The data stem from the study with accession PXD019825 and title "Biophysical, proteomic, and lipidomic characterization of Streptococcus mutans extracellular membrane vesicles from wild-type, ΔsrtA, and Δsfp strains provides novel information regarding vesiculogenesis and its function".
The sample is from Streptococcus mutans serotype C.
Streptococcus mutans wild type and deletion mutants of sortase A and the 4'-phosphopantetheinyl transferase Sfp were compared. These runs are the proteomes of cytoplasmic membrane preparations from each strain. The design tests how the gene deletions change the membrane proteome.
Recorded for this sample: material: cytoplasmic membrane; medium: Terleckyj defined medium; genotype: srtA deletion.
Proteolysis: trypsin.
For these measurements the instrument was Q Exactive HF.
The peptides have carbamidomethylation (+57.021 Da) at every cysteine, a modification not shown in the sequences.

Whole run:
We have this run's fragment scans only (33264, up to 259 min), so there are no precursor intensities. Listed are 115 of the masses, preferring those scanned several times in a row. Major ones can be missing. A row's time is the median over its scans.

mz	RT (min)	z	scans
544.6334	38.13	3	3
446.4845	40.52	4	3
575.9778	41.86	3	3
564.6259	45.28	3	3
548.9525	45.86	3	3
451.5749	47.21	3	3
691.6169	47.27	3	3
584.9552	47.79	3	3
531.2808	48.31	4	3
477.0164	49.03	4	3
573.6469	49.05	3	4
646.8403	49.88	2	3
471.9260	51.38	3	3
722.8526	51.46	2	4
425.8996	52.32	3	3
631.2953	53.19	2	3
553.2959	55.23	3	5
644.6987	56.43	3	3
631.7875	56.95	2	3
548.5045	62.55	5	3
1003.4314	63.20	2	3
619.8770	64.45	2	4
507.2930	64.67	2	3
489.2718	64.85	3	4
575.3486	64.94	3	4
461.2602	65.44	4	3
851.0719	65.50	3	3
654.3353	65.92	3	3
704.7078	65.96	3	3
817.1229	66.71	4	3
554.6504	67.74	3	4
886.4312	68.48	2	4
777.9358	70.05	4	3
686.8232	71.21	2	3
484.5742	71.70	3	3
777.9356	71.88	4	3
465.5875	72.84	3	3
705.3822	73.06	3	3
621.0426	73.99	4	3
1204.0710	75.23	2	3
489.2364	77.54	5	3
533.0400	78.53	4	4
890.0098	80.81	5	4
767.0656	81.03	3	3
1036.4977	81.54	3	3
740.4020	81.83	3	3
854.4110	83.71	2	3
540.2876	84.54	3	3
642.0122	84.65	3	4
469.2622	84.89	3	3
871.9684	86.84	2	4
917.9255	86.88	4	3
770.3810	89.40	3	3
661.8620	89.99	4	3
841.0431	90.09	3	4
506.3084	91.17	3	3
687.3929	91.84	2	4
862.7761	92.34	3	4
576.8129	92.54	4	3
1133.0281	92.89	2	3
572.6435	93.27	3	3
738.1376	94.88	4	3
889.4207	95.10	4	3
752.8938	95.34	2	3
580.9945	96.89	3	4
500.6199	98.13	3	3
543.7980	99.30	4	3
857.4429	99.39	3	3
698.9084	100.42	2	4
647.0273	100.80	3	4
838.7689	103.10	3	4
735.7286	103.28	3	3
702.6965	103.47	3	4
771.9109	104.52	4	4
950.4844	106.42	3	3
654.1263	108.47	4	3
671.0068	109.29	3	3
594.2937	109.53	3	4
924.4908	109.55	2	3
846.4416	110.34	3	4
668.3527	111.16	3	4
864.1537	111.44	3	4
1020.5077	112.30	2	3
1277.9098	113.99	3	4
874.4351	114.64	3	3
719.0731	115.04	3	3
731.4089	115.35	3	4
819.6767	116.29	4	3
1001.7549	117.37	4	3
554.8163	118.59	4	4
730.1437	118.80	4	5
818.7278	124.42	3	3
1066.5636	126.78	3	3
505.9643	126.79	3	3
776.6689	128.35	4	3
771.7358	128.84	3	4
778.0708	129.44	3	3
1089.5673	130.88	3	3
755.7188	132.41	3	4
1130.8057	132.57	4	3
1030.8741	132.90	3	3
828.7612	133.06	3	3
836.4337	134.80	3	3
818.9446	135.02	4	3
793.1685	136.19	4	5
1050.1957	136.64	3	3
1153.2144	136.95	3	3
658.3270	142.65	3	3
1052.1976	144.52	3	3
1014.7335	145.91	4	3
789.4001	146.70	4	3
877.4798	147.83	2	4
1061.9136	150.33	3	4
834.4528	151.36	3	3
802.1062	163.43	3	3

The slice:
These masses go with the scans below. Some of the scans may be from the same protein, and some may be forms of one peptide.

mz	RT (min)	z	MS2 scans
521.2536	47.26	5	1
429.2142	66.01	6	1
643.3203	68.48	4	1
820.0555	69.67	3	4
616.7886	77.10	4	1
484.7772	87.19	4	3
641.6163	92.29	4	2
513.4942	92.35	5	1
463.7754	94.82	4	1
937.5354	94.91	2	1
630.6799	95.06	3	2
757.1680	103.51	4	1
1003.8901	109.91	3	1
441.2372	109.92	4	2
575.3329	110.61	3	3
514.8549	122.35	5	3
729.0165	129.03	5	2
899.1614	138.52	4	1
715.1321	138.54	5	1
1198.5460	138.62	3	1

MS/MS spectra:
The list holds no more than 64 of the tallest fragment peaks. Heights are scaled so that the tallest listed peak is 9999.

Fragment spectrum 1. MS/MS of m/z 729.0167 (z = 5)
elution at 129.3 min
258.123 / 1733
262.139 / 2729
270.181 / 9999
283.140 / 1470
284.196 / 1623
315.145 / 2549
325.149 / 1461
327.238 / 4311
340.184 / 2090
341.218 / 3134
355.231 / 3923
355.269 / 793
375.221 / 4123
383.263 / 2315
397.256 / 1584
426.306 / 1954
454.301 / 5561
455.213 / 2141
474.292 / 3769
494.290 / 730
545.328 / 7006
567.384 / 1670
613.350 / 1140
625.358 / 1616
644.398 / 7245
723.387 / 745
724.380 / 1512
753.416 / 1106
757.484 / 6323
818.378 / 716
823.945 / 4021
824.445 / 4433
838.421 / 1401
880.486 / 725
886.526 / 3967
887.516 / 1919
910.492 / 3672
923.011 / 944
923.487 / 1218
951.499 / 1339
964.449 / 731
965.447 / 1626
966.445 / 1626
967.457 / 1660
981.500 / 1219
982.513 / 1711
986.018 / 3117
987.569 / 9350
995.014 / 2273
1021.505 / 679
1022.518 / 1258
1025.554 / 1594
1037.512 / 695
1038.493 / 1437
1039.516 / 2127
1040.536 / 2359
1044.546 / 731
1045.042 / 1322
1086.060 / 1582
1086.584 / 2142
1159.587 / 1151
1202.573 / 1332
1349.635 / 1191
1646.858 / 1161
Peak assignments: 262.139 y(2), 375.221 y(3), 474.292 y(4), 545.328 y(5), 644.398 y(6), 757.484 y(7), 886.526 y(8), 987.569 y(9), 494.290 y(9)^2+, 1025.554 y(30)^3+, 355.231 b(4), 454.301 b(5), 567.384 b(6), 327.238 a(4), 426.306 a(5), 270.181 internal-GLV, 284.196 internal-IGL, 340.184 internal-IPE, 383.263 internal-IGLV, 455.213 internal-PELN(+0.98)
Putative IDs: {"AIGLVIPELN(+0.98)GKLDGAAQRVPVPTGSVTELVAVLDK": 0.60, "AIGLVIPELNGKLDGAAQRVPVPTGSVTELVAVLDK with an M+1 precursor": 0.20, "AIGLVIPELNGKLDGAAQ(+0.98)RVPVPTGSVTELVAVLDK": 0.05}
Source protein: Glyceraldehyde-3-phosphate dehydrogenase (gapC, Q8DVV3)

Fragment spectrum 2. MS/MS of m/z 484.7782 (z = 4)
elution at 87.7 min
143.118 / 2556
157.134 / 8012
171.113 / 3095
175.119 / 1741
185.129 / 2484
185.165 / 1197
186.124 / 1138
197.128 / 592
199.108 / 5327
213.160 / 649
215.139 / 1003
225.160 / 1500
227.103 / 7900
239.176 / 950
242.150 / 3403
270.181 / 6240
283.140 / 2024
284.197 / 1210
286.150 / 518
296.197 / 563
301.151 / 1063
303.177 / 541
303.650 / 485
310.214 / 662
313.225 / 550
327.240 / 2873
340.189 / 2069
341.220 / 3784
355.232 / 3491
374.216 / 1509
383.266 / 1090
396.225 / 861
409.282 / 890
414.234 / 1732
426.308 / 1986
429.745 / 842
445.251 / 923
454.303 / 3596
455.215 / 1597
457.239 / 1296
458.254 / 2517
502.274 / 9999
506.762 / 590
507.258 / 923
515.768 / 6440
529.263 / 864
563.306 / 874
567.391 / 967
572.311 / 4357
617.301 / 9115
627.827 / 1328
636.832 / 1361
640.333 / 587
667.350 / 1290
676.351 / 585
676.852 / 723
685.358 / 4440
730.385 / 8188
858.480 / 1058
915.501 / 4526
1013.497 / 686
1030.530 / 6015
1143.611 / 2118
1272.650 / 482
Peak assignments: 175.119 y(1), 303.177 y(2), 374.216 y(3), 445.251 y(4), 502.274 y(5), 617.301 y(6), 730.385 y(7), 858.480 y(8), 429.745 y(8)^2+, 915.501 y(9), 458.254 y(9)^2+, 1030.530 y(10), 515.768 y(10)^2+, 1143.611 y(11), 572.311 y(11)^2+, 1272.650 y(12), 636.832 y(12)^2+, 685.358 y(13)^2+, 457.239 y(13)^3+, 185.129 b(2), 242.150 b(3), 355.232 b(4), 454.303 b(5), 567.391 b(6), 286.150 y(2)-NH3, 1013.497 y(10)-NH3, 506.762 y(10)-H2O^2+, 507.258 y(10)-NH3^2+, 563.306 y(11)-H2O^2+, 627.827 y(12)-H2O^2+, 676.351 y(13)-H2O^2+, 157.134 a(2), 327.240 a(4), 426.308 a(5), 143.118 internal-IG-CO, 171.113 internal-IG, 185.165 internal-LV-CO, 186.124 internal-GK, 199.108 internal-PE-CO, 213.160 internal-LV, 227.103 internal-PE, 270.181 internal-GLV, 284.197 internal-IGL, 301.151 internal-N(+0.98)GK, 310.214 internal-VIP, 340.189 internal-IPE, 383.266 internal-IGLV, 414.234 internal-LN(+0.98)GK, 455.215 internal-PELN(+0.98), 640.333 internal-PELN(+0.98)GK, 676.852 y(13)-H2O^2+ M+1
Putative IDs: {"AIGLVIPELN(+0.98)GKLDGAAQR": 0.99}
Source protein: Glyceraldehyde-3-phosphate dehydrogenase (gapC, Q8DVV3)

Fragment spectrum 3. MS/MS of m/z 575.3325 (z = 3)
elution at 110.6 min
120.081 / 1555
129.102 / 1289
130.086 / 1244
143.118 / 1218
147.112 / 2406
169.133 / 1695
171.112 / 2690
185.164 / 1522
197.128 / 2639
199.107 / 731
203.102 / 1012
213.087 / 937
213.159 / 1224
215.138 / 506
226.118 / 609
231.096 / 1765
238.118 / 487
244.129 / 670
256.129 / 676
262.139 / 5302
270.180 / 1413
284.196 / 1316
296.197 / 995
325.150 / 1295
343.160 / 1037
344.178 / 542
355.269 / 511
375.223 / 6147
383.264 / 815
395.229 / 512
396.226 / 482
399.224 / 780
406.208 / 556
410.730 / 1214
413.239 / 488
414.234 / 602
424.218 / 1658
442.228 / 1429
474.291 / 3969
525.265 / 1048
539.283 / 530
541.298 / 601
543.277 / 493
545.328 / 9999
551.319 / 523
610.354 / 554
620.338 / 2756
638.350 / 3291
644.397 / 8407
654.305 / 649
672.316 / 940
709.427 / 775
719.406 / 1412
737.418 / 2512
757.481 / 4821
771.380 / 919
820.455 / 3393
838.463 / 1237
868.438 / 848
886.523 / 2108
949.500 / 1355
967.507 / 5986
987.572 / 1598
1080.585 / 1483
Peak assignments: 147.112 y(1), 262.139 y(2), 375.223 y(3), 474.291 y(4), 545.328 y(5), 644.397 y(6), 757.481 y(7), 886.523 y(8), 987.572 y(9), 197.128 b(2), 296.197 b(3), 551.319 b(6), 638.350 b(7), 737.418 b(8), 838.463 b(9), 967.507 b(10), 1080.585 b(11), 129.102 y(1)-H2O, 130.086 y(1)-NH3, 244.129 y(2)-H2O, 620.338 b(7)-H2O, 719.406 b(8)-H2O, 820.455 b(9)-H2O, 949.500 b(10)-H2O, 169.133 a(2), 610.354 a(7), 709.427 a(8), 143.118 internal-VA-CO, 171.112 internal-VA, 185.164 internal-LV-CO, 199.107 internal-PT, 203.102 internal-TE-CO, 213.087 internal-TE-H2O, 213.159 internal-LV, 231.096 internal-TE, 238.118 internal-PTG-H2O, 256.129 internal-PTG, 270.180 internal-VAV, 284.196 internal-LVA, 343.160 internal-PTGS, 344.178 internal-TEL, 383.264 internal-LVAV, 395.229 internal-PVPT, 399.224 internal-AVLD, 413.239 internal-ELVA, 442.228 internal-PTGSV, 539.283 internal-PVPTGS, 543.277 internal-PTGSVT
Putative IDs: {"VPVPTGSVTELVAVLDK": 0.90, "PVVPTGSVTELVAVLDK": 0.05}
The peaks leave doubt about the order of one residue pair.
Source protein: Glyceraldehyde-3-phosphate dehydrogenase (gapC, Q8DVV3)

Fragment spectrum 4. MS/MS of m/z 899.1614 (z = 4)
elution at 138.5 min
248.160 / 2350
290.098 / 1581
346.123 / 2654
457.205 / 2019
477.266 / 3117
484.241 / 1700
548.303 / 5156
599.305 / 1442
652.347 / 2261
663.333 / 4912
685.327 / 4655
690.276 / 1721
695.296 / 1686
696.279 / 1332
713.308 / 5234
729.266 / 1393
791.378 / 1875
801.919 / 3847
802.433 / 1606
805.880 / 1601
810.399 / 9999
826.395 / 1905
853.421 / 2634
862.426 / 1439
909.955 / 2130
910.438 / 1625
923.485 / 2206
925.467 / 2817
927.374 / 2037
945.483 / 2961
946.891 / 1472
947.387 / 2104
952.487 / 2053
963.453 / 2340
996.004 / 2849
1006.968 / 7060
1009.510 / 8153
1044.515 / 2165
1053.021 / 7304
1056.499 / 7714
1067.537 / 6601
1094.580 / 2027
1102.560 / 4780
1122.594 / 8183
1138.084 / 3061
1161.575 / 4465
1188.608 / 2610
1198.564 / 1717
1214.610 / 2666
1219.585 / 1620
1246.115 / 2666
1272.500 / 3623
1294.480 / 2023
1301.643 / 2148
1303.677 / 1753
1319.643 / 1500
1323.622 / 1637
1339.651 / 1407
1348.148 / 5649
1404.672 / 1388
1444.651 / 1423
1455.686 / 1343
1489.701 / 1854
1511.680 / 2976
Peak assignments: no assignments
Putative IDs: unidentified

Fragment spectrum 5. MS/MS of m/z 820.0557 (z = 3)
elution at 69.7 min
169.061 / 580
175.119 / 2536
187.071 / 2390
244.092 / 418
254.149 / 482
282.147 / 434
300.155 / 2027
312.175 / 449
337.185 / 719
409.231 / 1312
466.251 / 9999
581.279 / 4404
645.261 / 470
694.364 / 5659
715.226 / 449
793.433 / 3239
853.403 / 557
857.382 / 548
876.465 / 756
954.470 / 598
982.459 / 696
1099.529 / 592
Peak assignments: 175.119 y(1), 312.175 y(2), 409.231 y(3), 466.251 y(4), 581.279 y(5), 694.364 y(6), 793.433 y(7), 187.071 b(2), 300.155 b(3), 954.470 b(9), 876.465 y(8)-CH4SO, 169.061 b(2)-H2O, 282.147 b(3)-H2O, 1099.529 b(10)-H2O, 244.092 internal-DQ
Putative IDs: {"EGLMTTIHAYTGDQM(+15.99)VLDGPHR": 0.70, "EGLM(+15.99)TTIHAYTGDQMVLDGPHR": 0.15}
Localization is not certain.
Source protein: Glyceraldehyde-3-phosphate dehydrogenase (gapC, Q8DVV3)

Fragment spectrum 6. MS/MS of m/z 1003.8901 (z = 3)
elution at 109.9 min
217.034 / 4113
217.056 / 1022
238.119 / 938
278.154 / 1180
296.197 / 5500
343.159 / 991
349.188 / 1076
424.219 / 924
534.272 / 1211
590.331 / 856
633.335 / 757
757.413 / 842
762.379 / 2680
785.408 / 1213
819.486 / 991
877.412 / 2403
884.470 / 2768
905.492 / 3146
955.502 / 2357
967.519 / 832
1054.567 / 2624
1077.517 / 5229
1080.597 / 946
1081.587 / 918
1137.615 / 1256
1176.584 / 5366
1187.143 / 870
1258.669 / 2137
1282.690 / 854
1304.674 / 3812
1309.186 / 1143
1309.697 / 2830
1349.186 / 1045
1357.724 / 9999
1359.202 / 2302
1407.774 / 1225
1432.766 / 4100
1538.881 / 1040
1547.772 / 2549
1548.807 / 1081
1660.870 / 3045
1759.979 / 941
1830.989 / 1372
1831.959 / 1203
Compared with scan 3, this peptide measures about 1285.67 Da heavier. Recurring here: that scan's b(3), b(10) and b(11). Shifted by that mass: scan 3's y(1) to 1432.766 (y(13) here), y(3) to 1660.870 (y(15) here), y(4) to 1759.979 (y(16) here), y(5) to 1830.989 (y(17) here).
Peak assignments: 278.154 y(2), 349.188 y(3), 534.272 y(5), 633.335 y(6), 762.379 y(7), 877.412 y(8), 1077.517 y(10), 1176.584 y(11), 1304.674 y(12), 1432.766 y(13), 1547.772 y(14), 1660.870 y(15), 1759.979 y(16), 1830.989 y(17), 1258.669 y(24)^2+, 1309.186 y(25)^2+, 1357.724 y(26)^2+, 905.492 y(26)^3+, 296.197 b(3), 967.519 b(10), 1080.597 b(11), 343.159 internal-EVN, 1309.697 y(25)^2+ M+1
Putative IDs: {"VPVPTGSVTELVAVLDKKVTVDEVNAAMK": 0.99}
Source protein: Glyceraldehyde-3-phosphate dehydrogenase (gapC, Q8DVV3)

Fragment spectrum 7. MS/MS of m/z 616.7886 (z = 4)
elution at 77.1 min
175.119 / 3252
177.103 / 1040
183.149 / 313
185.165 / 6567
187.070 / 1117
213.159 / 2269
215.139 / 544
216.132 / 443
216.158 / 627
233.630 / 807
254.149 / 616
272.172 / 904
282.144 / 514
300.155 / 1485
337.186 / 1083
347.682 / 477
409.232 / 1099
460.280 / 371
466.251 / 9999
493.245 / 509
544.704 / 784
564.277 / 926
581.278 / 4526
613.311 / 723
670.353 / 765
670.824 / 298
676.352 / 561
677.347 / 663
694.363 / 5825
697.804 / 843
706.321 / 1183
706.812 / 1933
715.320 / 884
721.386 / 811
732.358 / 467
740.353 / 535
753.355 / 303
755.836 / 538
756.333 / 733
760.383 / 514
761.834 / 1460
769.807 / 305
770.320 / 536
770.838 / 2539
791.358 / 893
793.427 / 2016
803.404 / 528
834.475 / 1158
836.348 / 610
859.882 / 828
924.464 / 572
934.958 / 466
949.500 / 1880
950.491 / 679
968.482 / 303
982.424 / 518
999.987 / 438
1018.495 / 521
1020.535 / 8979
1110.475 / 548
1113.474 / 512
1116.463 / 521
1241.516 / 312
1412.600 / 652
Peak assignments: 175.119 y(1), 409.232 y(3), 466.251 y(4), 233.630 y(4)^2+, 581.278 y(5), 694.363 y(6), 347.682 y(6)^2+, 793.427 y(7), 924.464 y(8), 755.836 y(13)^2+, 791.358 y(14)^2+, 859.882 y(15)^2+, 187.070 b(2), 300.155 b(3), 1412.600 b(13), 706.812 b(13)^2+, 770.838 b(14)^2+, 836.348 b(15)^2+, 676.352 y(6)-H2O, 677.347 y(6)-NH3, 282.144 b(3)-H2O, 697.804 b(13)-H2O^2+, 761.834 b(14)-H2O^2+, 185.165 internal-VL-CO, 213.159 internal-VL, 215.139 internal-TI, 756.333 y(13)^2+ M+1
Putative IDs: {"EGLMTTIHAYTGDQMVLDGPHR, carrying a sodium ion in place of a proton (+21.982 Da) at an undetermined site": 0.90}
Source protein: Glyceraldehyde-3-phosphate dehydrogenase (gapC, Q8DVV3)

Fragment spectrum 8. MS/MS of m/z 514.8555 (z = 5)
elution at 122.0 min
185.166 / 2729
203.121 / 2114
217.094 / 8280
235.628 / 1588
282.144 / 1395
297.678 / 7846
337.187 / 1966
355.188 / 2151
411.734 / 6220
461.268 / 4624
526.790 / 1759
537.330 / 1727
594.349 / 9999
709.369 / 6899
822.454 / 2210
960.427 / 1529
Peak assignments: 537.330 y(4), 594.349 y(5), 297.678 y(5)^2+, 709.369 y(6), 355.188 y(6)^2+, 822.454 y(7), 411.734 y(7)^2+, 461.268 y(8)^2+, 526.790 y(9)^2+, 282.144 b(3)-H2O
Putative IDs: {"EGLMTTIHAYTGDQMVLDGPHRK": 0.90}
Source protein: Glyceraldehyde-3-phosphate dehydrogenase (gapC, Q8DVV3)

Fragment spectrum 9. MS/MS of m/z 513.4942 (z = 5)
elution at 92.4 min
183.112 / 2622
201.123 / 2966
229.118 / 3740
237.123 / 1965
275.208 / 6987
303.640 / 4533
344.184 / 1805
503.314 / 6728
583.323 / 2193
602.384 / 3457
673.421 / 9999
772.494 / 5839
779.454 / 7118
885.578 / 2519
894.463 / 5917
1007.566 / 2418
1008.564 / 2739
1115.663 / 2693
Peak assignments: 275.208 y(2), 503.314 y(4), 602.384 y(5), 673.421 y(6), 772.494 y(7), 885.578 y(8), 1115.663 y(10), 229.118 b(2), 1007.566 b(10), 201.123 a(2), 1008.564 b(10) M+1
Putative IDs: {"LDGAAQRVPVPTGSVTELVAVLDKK": 0.90}
Source protein: Glyceraldehyde-3-phosphate dehydrogenase (gapC, Q8DVV3)

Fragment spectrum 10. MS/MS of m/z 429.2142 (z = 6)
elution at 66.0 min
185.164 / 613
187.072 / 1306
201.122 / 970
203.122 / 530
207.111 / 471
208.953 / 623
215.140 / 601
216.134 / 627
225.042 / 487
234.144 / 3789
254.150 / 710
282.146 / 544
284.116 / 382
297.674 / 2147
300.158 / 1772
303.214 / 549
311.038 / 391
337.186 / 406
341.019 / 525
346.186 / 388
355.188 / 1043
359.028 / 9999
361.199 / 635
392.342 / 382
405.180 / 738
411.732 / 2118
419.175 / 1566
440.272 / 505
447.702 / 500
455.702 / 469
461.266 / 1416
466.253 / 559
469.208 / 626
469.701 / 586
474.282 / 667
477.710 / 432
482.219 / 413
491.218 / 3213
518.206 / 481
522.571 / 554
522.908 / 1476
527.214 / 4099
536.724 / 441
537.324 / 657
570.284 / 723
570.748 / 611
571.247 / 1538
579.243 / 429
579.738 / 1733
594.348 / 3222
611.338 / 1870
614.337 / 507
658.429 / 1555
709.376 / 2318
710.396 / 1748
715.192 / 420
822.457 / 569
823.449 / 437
Same neutral mass as scan 8, at another charge, but 56 min earlier. Shared peaks include that scan's y(4), y(5), y(5)^2+, y(6), y(6)^2+, y(7), y(7)^2+ and y(8)^2+.
Peak assignments: 303.214 y(2), 440.272 y(3), 537.324 y(4), 594.348 y(5), 297.674 y(5)^2+, 709.376 y(6), 355.188 y(6)^2+, 822.457 y(7), 411.732 y(7)^2+, 461.266 y(8)^2+, 187.072 b(2), 300.158 b(3), 346.186 y(6)-H2O^2+, 282.146 b(3)-H2O
Putative IDs: {"EGLMTTIHAYTGDQMVLDGPHRK": 0.90}
Source protein: Glyceraldehyde-3-phosphate dehydrogenase (gapC, Q8DVV3)

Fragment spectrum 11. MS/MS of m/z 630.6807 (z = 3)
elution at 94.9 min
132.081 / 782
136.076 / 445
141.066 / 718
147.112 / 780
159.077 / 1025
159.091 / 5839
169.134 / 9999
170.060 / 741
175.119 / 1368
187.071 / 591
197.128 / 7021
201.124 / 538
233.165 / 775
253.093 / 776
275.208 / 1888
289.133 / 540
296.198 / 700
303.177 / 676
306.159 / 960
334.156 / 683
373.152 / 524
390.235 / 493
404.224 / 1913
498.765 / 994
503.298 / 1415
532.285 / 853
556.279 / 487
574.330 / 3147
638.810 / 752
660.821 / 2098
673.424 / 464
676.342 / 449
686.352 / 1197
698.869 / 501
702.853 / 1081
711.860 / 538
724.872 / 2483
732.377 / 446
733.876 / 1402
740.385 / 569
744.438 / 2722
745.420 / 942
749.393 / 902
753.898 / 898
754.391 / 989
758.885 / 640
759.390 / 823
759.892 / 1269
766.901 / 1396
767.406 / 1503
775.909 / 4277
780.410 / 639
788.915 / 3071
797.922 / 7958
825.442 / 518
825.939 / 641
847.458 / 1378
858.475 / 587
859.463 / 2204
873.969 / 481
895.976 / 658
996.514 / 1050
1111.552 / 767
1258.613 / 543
Compared with scan 3, the neutral mass is about 166.04 Da heavier. The peaks in common include that scan's b(2), b(3) and y(1).
Peak assignments: 147.112 y(1), 275.208 y(2), 390.235 y(3), 673.424 y(6), 698.869 y(13)^2+, 749.393 y(14)^2+, 797.922 y(15)^2+, 532.285 y(15)^3+, 847.458 y(16)^2+, 895.976 y(17)^2+, 197.128 b(2), 296.198 b(3), 740.385 y(14)-H2O^2+, 788.915 y(15)-H2O^2+, 169.134 a(2)
Putative IDs: {"VPVPTGSVTELVAVLDKK + a calcium ion in place of two protons (+37.947 Da) (site open)": 0.90}
Source protein: Glyceraldehyde-3-phosphate dehydrogenase (gapC, Q8DVV3)

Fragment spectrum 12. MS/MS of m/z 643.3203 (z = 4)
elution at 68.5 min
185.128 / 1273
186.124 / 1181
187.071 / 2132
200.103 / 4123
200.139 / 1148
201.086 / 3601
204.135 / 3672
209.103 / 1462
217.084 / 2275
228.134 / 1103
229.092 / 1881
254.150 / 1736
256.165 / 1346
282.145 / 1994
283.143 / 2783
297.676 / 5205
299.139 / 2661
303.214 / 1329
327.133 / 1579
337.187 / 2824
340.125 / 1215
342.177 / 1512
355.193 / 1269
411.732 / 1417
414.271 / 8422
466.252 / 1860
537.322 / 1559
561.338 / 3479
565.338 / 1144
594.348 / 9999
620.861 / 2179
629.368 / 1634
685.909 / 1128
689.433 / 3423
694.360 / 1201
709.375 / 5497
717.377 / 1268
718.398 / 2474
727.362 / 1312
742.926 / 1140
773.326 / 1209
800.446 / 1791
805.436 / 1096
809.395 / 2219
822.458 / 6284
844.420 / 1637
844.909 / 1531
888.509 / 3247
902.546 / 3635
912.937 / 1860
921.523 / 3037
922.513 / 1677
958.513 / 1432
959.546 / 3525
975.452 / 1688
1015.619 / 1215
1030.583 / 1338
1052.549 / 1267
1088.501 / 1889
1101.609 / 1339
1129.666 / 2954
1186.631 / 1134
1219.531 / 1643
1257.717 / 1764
Same neutral mass as scan 10, in a different charge state, but 2 min later. Recurring here: scan 10's y(2), y(4), y(5), y(5)^2+, y(6), y(6)^2+, y(7) and y(7)^2+.
Peak assignments: 303.214 y(2), 537.322 y(4), 594.348 y(5), 297.676 y(5)^2+, 709.375 y(6), 355.193 y(6)^2+, 822.458 y(7), 411.732 y(7)^2+, 921.523 y(8), 727.362 y(13)^2+, 844.420 y(15)^2+, 912.937 y(16)^2+, 187.071 b(2), 805.436 y(7)-NH3, 282.145 b(3)-H2O
Putative IDs: {"EGLMTTIHAYTGDQMVLDGPHRK": 0.99}
Source protein: Glyceraldehyde-3-phosphate dehydrogenase (gapC, Q8DVV3)

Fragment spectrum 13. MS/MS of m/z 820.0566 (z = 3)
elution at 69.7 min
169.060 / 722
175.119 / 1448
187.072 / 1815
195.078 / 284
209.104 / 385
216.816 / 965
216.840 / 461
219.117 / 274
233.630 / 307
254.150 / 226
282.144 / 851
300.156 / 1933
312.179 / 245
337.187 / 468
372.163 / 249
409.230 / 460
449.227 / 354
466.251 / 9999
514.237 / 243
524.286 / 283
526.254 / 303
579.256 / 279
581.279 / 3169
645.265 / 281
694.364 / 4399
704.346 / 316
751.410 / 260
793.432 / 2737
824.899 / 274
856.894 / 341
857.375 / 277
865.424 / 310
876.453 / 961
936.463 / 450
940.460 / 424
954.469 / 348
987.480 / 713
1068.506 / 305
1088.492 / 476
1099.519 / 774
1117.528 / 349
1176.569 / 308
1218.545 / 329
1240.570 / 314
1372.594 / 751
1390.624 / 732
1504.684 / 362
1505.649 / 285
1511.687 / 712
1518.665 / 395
Against scan 7, this peptide measures about 5.98 Da lighter. Recurring here: that scan's b(3), y(1), y(3), y(4), y(4)^2+, y(5), y(6) and y(7). Shifted by that mass, divided by the ion's charge: that scan's y(15)^2+ to 856.894.
Peak assignments: 175.119 y(1), 312.179 y(2), 409.230 y(3), 466.251 y(4), 233.630 y(4)^2+, 581.279 y(5), 694.364 y(6), 793.432 y(7), 940.460 y(8), 1240.570 y(11), 1504.684 y(13), 856.894 y(15)^2+, 187.072 b(2), 300.156 b(3), 954.469 b(9), 1117.528 b(10), 1390.624 b(13), 449.227 y(4)-NH3, 526.254 y(9)-NH3^2+, 1176.569 y(11)-CH4SO, 824.899 y(15)-CH4SO^2+, 169.060 b(2)-H2O, 282.144 b(3)-H2O, 514.237 b(5)-H2O, 865.424 b(8)-H2O, 936.463 b(9)-H2O, 1099.519 b(10)-H2O, 209.104 internal-HA
Putative IDs: {"EGLMTTIHAYTGDQM(+15.99)VLDGPHR": 0.99}
Source protein: Glyceraldehyde-3-phosphate dehydrogenase (gapC, Q8DVV3)

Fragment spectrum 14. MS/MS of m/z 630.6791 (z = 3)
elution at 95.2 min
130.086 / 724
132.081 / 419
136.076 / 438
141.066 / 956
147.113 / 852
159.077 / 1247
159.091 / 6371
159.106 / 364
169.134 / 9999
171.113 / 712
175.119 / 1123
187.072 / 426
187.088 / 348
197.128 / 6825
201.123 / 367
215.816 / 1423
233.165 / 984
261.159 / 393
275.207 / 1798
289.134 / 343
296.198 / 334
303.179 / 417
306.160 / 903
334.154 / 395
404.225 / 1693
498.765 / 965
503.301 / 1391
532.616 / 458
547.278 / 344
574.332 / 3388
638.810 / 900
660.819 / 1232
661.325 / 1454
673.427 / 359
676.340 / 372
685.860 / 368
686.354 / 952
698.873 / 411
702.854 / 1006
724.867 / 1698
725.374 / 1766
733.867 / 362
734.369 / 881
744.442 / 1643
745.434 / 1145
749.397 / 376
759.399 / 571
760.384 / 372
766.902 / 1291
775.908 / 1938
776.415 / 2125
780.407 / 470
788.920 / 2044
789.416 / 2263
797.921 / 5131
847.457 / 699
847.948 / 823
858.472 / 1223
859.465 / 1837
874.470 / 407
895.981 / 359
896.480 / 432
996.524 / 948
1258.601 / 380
Peak assignments: 147.113 y(1), 275.207 y(2), 673.427 y(6), 698.873 y(13)^2+, 749.397 y(14)^2+, 797.921 y(15)^2+, 847.457 y(16)^2+, 895.981 y(17)^2+, 197.128 b(2), 296.198 b(3), 130.086 y(1)-NH3, 788.920 y(15)-H2O^2+, 789.416 y(15)-NH3^2+, 169.134 a(2), 896.480 y(17)^2+ M+1
Putative IDs: {"VPVPTGSVTELVAVLDKK and a calcium ion in place of two protons (+37.947 Da), position not fixed by the fragments": 0.40}
Source protein: Glyceraldehyde-3-phosphate dehydrogenase (gapC, Q8DVV3), if the peptide is right

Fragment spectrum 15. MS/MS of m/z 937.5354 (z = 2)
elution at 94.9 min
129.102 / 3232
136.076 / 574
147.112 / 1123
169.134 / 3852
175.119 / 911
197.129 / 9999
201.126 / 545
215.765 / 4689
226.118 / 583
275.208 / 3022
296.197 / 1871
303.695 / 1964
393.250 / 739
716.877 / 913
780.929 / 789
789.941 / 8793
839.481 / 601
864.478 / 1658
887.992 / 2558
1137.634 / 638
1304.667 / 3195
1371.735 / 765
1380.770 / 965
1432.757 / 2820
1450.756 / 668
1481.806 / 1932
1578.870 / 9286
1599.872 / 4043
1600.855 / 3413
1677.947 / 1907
Relative to scan 11, this peptide measures about 15.96 Da lighter. The peaks in common include scan 11's b(2), b(3), y(1) and y(2). Shifted by that mass, divided by the ion's charge: scan 11's y(15)^2+ to 789.941, y(16)^2+ to 839.481, y(17)^2+ to 887.992.
Peak assignments: 147.112 y(1), 275.208 y(2), 1137.634 y(10), 1380.770 y(13), 1481.806 y(14), 1578.870 y(15), 789.941 y(15)^2+, 1677.947 y(16), 839.481 y(16)^2+, 887.992 y(17)^2+, 197.129 b(2), 296.197 b(3), 393.250 b(4), 1371.735 b(14), 1599.872 b(16), 864.478 b(17)^2+, 129.102 y(1)-H2O, 780.929 y(15)-H2O^2+, 169.134 a(2)
Putative IDs: {"VPVPTGSVTELVAVLDKK with a sodium ion in place of a proton (+21.982 Da); the site is not settled": 0.90}
Source protein: Glyceraldehyde-3-phosphate dehydrogenase (gapC, Q8DVV3)

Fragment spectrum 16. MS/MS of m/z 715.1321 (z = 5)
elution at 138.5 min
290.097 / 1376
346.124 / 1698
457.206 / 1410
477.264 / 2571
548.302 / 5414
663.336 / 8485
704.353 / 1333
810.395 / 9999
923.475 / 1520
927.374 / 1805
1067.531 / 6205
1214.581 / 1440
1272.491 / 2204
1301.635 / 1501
Peak assignments: 477.264 y(4), 548.302 y(5), 663.336 y(6), 810.395 y(7), 923.475 y(8), 1067.531 y(10), 1214.581 y(11), 1301.635 y(12), 457.206 b(5), 927.374 b(9), 1272.491 b(12), 290.097 internal-SSD, 346.124 internal-TED
Putative IDs: {"AAANESYGYTEDPIVSSDIVGMSFGSLFDATQTK": 0.90}
Source protein: Glyceraldehyde-3-phosphate dehydrogenase (gapC, Q8DVV3)

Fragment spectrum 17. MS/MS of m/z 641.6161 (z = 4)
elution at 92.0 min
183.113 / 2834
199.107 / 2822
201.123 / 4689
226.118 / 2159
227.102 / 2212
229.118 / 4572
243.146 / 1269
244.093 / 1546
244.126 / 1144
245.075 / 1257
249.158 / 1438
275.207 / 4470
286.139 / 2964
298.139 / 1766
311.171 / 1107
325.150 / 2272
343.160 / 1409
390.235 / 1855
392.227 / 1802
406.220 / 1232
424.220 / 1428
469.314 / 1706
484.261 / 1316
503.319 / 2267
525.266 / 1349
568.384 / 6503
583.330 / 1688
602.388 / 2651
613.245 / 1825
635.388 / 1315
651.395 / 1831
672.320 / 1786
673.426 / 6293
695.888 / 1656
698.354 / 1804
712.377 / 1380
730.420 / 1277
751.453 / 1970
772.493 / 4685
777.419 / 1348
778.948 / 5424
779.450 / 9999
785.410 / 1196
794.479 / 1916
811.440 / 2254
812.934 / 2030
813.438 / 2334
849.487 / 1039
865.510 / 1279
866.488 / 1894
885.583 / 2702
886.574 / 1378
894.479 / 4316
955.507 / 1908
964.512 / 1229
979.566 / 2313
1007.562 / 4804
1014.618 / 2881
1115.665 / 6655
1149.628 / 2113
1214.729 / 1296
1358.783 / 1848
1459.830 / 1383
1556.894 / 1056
The same neutral mass as scan 9, at another charge and at about the same time. Shared peaks include that scan's b(10), y(2), y(4), y(5), y(6), y(7), y(8) and y(10).
Peak assignments: 275.207 y(2), 390.235 y(3), 503.319 y(4), 602.388 y(5), 673.426 y(6), 772.493 y(7), 885.583 y(8), 1014.618 y(9), 1115.665 y(10), 1214.729 y(11), 651.395 y(12)^2+, 1358.783 y(13), 1459.830 y(14), 730.420 y(14)^2+, 1556.894 y(15), 778.948 y(15)^2+, 229.118 b(2), 286.139 b(3), 712.377 b(7), 811.440 b(8), 406.220 b(8)^2+, 1007.562 b(10), 201.123 a(2), 979.566 a(10), 199.107 internal-PT, 244.093 internal-DGA, 343.160 internal-PTGS, 779.450 y(15)^2+ M+1
Putative IDs: {"LDGAAQRVPVPTGSVTELVAVLDKK": 0.99}
Source protein: Glyceraldehyde-3-phosphate dehydrogenase (gapC, Q8DVV3)

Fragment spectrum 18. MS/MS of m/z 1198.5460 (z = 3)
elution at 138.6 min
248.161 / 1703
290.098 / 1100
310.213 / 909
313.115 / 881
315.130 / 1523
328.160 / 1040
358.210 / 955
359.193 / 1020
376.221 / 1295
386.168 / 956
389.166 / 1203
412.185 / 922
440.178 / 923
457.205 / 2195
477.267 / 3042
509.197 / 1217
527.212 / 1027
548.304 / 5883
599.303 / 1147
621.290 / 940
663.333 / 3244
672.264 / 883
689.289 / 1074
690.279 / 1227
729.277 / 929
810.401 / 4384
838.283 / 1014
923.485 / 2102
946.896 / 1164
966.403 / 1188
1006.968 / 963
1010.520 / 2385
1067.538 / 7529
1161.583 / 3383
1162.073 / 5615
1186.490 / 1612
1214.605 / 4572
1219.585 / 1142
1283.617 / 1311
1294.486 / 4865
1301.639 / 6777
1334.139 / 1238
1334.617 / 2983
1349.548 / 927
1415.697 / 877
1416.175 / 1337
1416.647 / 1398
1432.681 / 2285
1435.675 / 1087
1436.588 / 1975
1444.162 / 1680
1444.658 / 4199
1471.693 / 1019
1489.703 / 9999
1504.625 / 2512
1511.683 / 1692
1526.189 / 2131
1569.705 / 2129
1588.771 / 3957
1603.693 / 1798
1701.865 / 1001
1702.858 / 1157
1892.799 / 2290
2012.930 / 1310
Relative to scan 16, the neutral mass is about 21.99 Da heavier. Recurring here: that scan's y(4), y(5), y(6), y(7), y(8), y(10), y(11) and y(12). Shifted by that mass: scan 16's b(12) to 1294.486.
Peak assignments: 248.161 y(2), 376.221 y(3), 477.267 y(4), 548.304 y(5), 663.333 y(6), 810.401 y(7), 923.485 y(8), 1010.520 y(9), 1067.538 y(10), 1214.605 y(11), 1301.639 y(12), 1432.681 y(13), 1489.703 y(14), 1588.771 y(15), 1701.865 y(16), 1283.617 y(24)^2+, 1334.139 y(25)^2+, 1444.162 y(27)^2+, 328.160 b(4), 457.205 b(5), 1294.486 b(12), 1504.625 b(14), 1603.693 b(15), 1892.799 b(18), 358.210 y(3)-H2O, 359.193 y(3)-NH3, 1471.693 y(14)-H2O, 440.178 b(5)-NH3, 527.212 b(6)-NH3, 689.289 b(7)-H2O, 690.279 b(7)-NH3, 290.098 internal-SSD, 310.213 internal-PIV, 315.130 internal-ANE, 386.168 internal-AANE, 389.166 internal-VSSD, 599.303 internal-PIVSSD, 1444.658 y(27)^2+ M+1, 1702.858 y(16) M+1
Putative IDs: {"AAANESYGYTEDPIVSSDIVGMSFGSLFDATQTK, carrying a sodium ion in place of a proton (+21.982 Da) at an undetermined site": 0.90}
Source protein: Glyceraldehyde-3-phosphate dehydrogenase (gapC, Q8DVV3)

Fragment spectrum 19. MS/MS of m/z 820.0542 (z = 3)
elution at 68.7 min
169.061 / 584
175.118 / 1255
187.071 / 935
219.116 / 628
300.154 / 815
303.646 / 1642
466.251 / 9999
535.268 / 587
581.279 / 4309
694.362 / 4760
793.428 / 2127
The same precursor as scan 13. A modification may sit on another residue here, which would move the fragments between the two sites. Shared peaks include that scan's b(2), b(3), y(1), y(4), y(5), y(6) and y(7).
Peak assignments: 175.118 y(1), 466.251 y(4), 581.279 y(5), 694.362 y(6), 793.428 y(7), 187.071 b(2), 300.154 b(3), 169.061 b(2)-H2O
Putative IDs: {"EGLM(+15.99)TTIHAYTGDQMVLDGPHR": 0.60, "EGLMTTIHAYTGDQM(+15.99)VLDGPHR": 0.25}
Localization is not certain.
Source protein: Glyceraldehyde-3-phosphate dehydrogenase (gapC, Q8DVV3)

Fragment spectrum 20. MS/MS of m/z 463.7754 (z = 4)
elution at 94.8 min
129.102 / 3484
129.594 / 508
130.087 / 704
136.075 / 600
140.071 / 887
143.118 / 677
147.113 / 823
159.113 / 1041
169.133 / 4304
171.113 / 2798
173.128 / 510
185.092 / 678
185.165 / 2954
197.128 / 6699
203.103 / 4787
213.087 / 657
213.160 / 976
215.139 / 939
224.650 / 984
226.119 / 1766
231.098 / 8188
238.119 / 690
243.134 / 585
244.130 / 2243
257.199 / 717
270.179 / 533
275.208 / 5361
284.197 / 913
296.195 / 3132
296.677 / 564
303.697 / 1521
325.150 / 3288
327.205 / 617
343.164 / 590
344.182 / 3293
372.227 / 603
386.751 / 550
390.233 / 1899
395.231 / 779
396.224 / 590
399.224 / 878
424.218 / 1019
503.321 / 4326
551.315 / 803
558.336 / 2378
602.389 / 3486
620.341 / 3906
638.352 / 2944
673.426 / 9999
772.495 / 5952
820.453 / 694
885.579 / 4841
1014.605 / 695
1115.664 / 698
Against scan 15, the neutral mass is about 21.98 Da lighter. The peaks in common include scan 15's b(2), b(3), y(1) and y(2). Moved by the same mass: scan 15's y(10) to 1115.664.
Peak assignments: 147.113 y(1), 275.208 y(2), 390.233 y(3), 503.321 y(4), 602.389 y(5), 673.426 y(6), 772.495 y(7), 386.751 y(7)^2+, 885.579 y(8), 1014.605 y(9), 1115.664 y(10), 558.336 y(10)^2+, 197.128 b(2), 296.195 b(3), 551.315 b(6), 638.352 b(7), 129.102 y(1)-H2O, 130.087 y(1)-NH3, 257.199 y(2)-H2O, 129.594 y(2)-NH3^2+, 372.227 y(3)-H2O, 620.341 b(7)-H2O, 820.453 b(9)-H2O, 169.133 a(2), 143.118 internal-VA-CO, 171.113 internal-VA, 185.165 internal-LV-CO, 203.103 internal-TE-CO, 213.087 internal-TE-H2O, 213.160 internal-LV, 215.139 internal-EL-CO, 231.098 internal-TE, 243.134 internal-EL, 244.130 internal-DK, 270.179 internal-VAV, 284.197 internal-LVA, 343.164 internal-PTGS, 344.182 internal-TEL, 395.231 internal-PVPT, 399.224 internal-AVLD
Putative IDs: {"VPVPTGSVTELVAVLDKK": 0.98}
Source protein: Glyceraldehyde-3-phosphate dehydrogenase (gapC, Q8DVV3)

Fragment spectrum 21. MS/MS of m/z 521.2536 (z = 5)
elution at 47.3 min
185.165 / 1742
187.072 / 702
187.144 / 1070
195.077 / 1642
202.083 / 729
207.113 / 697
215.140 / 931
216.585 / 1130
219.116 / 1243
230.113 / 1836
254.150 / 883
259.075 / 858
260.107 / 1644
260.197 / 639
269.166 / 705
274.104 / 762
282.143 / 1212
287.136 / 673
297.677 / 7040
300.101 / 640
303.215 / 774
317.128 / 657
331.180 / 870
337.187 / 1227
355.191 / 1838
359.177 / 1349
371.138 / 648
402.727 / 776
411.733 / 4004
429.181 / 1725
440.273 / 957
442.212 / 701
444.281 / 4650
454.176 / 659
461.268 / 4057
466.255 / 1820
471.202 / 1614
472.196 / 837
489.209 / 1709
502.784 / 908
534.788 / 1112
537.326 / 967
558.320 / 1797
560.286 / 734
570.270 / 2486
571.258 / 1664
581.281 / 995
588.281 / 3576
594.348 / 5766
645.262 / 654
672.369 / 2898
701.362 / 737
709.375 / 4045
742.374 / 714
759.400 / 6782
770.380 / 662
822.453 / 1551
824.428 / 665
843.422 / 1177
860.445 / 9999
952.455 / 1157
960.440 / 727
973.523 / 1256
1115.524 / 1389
Compared with scan 12, the neutral mass is about 31.98 Da heavier. Shared peaks include that scan's y(2), y(4), y(5), y(5)^2+, y(6), y(6)^2+, y(7) and y(7)^2+.
Peak assignments: 303.215 y(2), 440.273 y(3), 537.326 y(4), 269.166 y(4)^2+, 594.348 y(5), 297.677 y(5)^2+, 709.375 y(6), 355.191 y(6)^2+, 822.453 y(7), 411.733 y(7)^2+, 461.268 y(8)^2+, 534.788 y(9)^2+, 187.072 b(2), 402.727 y(7)-H2O^2+, 502.784 y(9)-CH4SO^2+, 282.143 b(3)-H2O, 429.181 b(4)-H2O, 952.455 b(9)-H2O, 1115.524 b(10)-H2O, 274.104 internal-TGD
Putative IDs: {"EGLM(+15.99)TTIHAYTGDQM(+15.99)VLDGPHRK": 0.90}
Source protein: Glyceraldehyde-3-phosphate dehydrogenase (gapC, Q8DVV3)
Probable co-eluting peptide: TQGMAVITSNNPSLK (3+, m/z 520.94): 230.113 b(2), 260.197 y(2), 287.136 b(3), 444.281 y(4), 588.281 b(6), 672.369 y(6), 701.362 b(7), 759.400 y(7), 860.445 y(8)

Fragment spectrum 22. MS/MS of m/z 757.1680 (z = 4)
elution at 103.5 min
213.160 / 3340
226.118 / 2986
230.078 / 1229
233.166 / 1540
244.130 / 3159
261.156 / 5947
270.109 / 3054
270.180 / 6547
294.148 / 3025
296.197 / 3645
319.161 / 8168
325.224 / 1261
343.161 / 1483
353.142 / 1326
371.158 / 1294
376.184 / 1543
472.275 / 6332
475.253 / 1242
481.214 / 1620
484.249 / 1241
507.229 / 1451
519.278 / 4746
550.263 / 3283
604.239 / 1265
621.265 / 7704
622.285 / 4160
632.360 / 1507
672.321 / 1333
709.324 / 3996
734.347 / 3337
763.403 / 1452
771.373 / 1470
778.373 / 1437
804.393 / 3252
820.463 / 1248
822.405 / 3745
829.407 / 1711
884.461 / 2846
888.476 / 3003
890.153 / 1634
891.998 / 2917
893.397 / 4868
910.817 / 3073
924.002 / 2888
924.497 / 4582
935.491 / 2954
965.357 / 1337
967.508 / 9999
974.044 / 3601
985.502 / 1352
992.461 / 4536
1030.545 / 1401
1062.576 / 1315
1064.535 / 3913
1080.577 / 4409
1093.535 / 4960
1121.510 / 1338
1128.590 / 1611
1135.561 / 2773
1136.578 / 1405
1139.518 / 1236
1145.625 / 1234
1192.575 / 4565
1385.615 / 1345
Relative to scan 6, this peptide measures about 15.99 Da heavier. Shared peaks include scan 6's b(3), b(10) and b(11). Shifted by that mass: scan 6's y(2) to 294.148, y(5) to 550.263, y(7) to 778.373, y(8) to 893.397, y(10) to 1093.535.
Peak assignments: 294.148 y(2), 550.263 y(5), 778.373 y(7), 893.397 y(8), 992.461 y(9), 1093.535 y(10), 1192.575 y(11), 888.476 y(16)^2+, 924.002 y(17)^2+, 910.817 y(26)^3+, 296.197 b(3), 967.508 b(10), 1080.577 b(11), 829.407 y(8)-CH4SO, 1128.590 y(11)-CH4SO, 891.998 y(17)-CH4SO^2+, 820.463 b(9)-H2O, 1062.576 b(11)-H2O, 226.118 internal-GSV-H2O, 244.130 internal-GSV, 270.180 internal-VAV, 343.161 internal-EVN, 924.497 y(17)^2+ M+1
Putative IDs: {"VPVPTGSVTELVAVLDKKVTVDEVNAAM(+15.99)K": 0.90}
Source protein: Glyceraldehyde-3-phosphate dehydrogenase (gapC, Q8DVV3)

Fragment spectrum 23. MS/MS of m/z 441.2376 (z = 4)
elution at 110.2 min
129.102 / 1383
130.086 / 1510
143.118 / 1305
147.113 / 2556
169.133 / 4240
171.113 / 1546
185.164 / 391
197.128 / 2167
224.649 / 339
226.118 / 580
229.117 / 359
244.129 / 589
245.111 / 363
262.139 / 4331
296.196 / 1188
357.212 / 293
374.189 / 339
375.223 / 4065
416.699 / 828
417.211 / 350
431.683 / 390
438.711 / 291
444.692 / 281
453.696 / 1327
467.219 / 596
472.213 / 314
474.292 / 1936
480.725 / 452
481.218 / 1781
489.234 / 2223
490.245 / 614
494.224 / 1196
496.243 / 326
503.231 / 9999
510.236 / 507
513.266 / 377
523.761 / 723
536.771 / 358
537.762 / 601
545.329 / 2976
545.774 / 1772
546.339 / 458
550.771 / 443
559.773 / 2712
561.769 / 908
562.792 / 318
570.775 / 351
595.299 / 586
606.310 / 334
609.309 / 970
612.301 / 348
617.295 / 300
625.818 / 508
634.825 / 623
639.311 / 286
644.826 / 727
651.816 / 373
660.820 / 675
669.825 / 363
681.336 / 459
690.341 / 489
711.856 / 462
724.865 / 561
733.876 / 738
Relative to scan 3, this peptide measures about 37.95 Da heavier. Shared peaks include scan 3's b(2), b(3), y(1), y(2), y(3), y(4) and y(5).
Peak assignments: 147.113 y(1), 262.139 y(2), 375.223 y(3), 474.292 y(4), 545.329 y(5), 513.266 y(9)^2+, 562.792 y(10)^2+, 606.310 y(11)^2+, 634.825 y(12)^2+, 733.876 y(14)^2+, 197.128 b(2), 296.196 b(3), 129.102 y(1)-H2O, 130.086 y(1)-NH3, 244.129 y(2)-H2O, 245.111 y(2)-NH3, 357.212 y(3)-H2O, 625.818 y(12)-H2O^2+, 724.865 y(14)-H2O^2+, 169.133 a(2), 143.118 internal-VA-CO, 171.113 internal-VA, 229.117 internal-LD
Putative IDs: {"VPVPTGSVTELVAVLDK with a calcium ion in place of two protons (+37.947 Da); the site is not settled": 0.90}
Source protein: Glyceraldehyde-3-phosphate dehydrogenase (gapC, Q8DVV3)

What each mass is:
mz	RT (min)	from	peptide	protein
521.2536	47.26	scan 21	EGLM(+15.99)TTIHAYTGDQM(+15.99)VLDGPHRK	gapC
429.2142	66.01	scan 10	EGLMTTIHAYTGDQMVLDGPHRK	gapC
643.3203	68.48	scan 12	EGLMTTIHAYTGDQMVLDGPHRK	gapC
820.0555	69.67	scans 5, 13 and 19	EGLMTTIHAYTGDQM(+15.99)VLDGPHR	gapC
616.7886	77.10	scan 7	EGLMTTIHAYTGDQMVLDGPHR with a sodium ion in place of a proton (+21.982 Da); the site is not settled	gapC
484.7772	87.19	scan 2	AIGLVIPELN(+0.98)GKLDGAAQR	gapC
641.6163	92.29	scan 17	LDGAAQRVPVPTGSVTELVAVLDKK	gapC
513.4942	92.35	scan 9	LDGAAQRVPVPTGSVTELVAVLDKK	gapC
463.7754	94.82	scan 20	VPVPTGSVTELVAVLDKK	gapC
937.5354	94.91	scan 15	VPVPTGSVTELVAVLDKK with a sodium ion in place of a proton (+21.982 Da); the site is not settled	gapC
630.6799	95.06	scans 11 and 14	VPVPTGSVTELVAVLDKK plus a calcium ion in place of two protons (+37.947 Da), site not determined	gapC
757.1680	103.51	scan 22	VPVPTGSVTELVAVLDKKVTVDEVNAAM(+15.99)K	gapC
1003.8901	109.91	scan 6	VPVPTGSVTELVAVLDKKVTVDEVNAAMK	gapC
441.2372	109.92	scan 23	VPVPTGSVTELVAVLDK with a calcium ion in place of two protons (+37.947 Da); the site is not settled	gapC
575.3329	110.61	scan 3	VPVPTGSVTELVAVLDK	gapC
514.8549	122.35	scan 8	EGLMTTIHAYTGDQMVLDGPHRK	gapC
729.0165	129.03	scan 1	AIGLVIPELN(+0.98)GKLDGAAQRVPVPTGSVTELVAVLDK (modification uncertain)	gapC
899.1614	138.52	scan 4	no label	-
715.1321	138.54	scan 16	AAANESYGYTEDPIVSSDIVGMSFGSLFDATQTK	gapC
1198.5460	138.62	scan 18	AAANESYGYTEDPIVSSDIVGMSFGSLFDATQTK, carrying a sodium ion in place of a proton (+21.982 Da) at an undetermined site	gapC

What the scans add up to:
- Scans 1, 2, 3, 5, 6, 7, 8, 9, 10, 11, 12, 13, 15, 16, 17, 18, 19, 20, 21, 22 and 23: 9 peptides of Glyceraldehyde-3-phosphate dehydrogenase (gapC, Q8DVV3). These scans cover residues 173-195 and 218-299 of its 337 residues. Scan 14 may belong here too.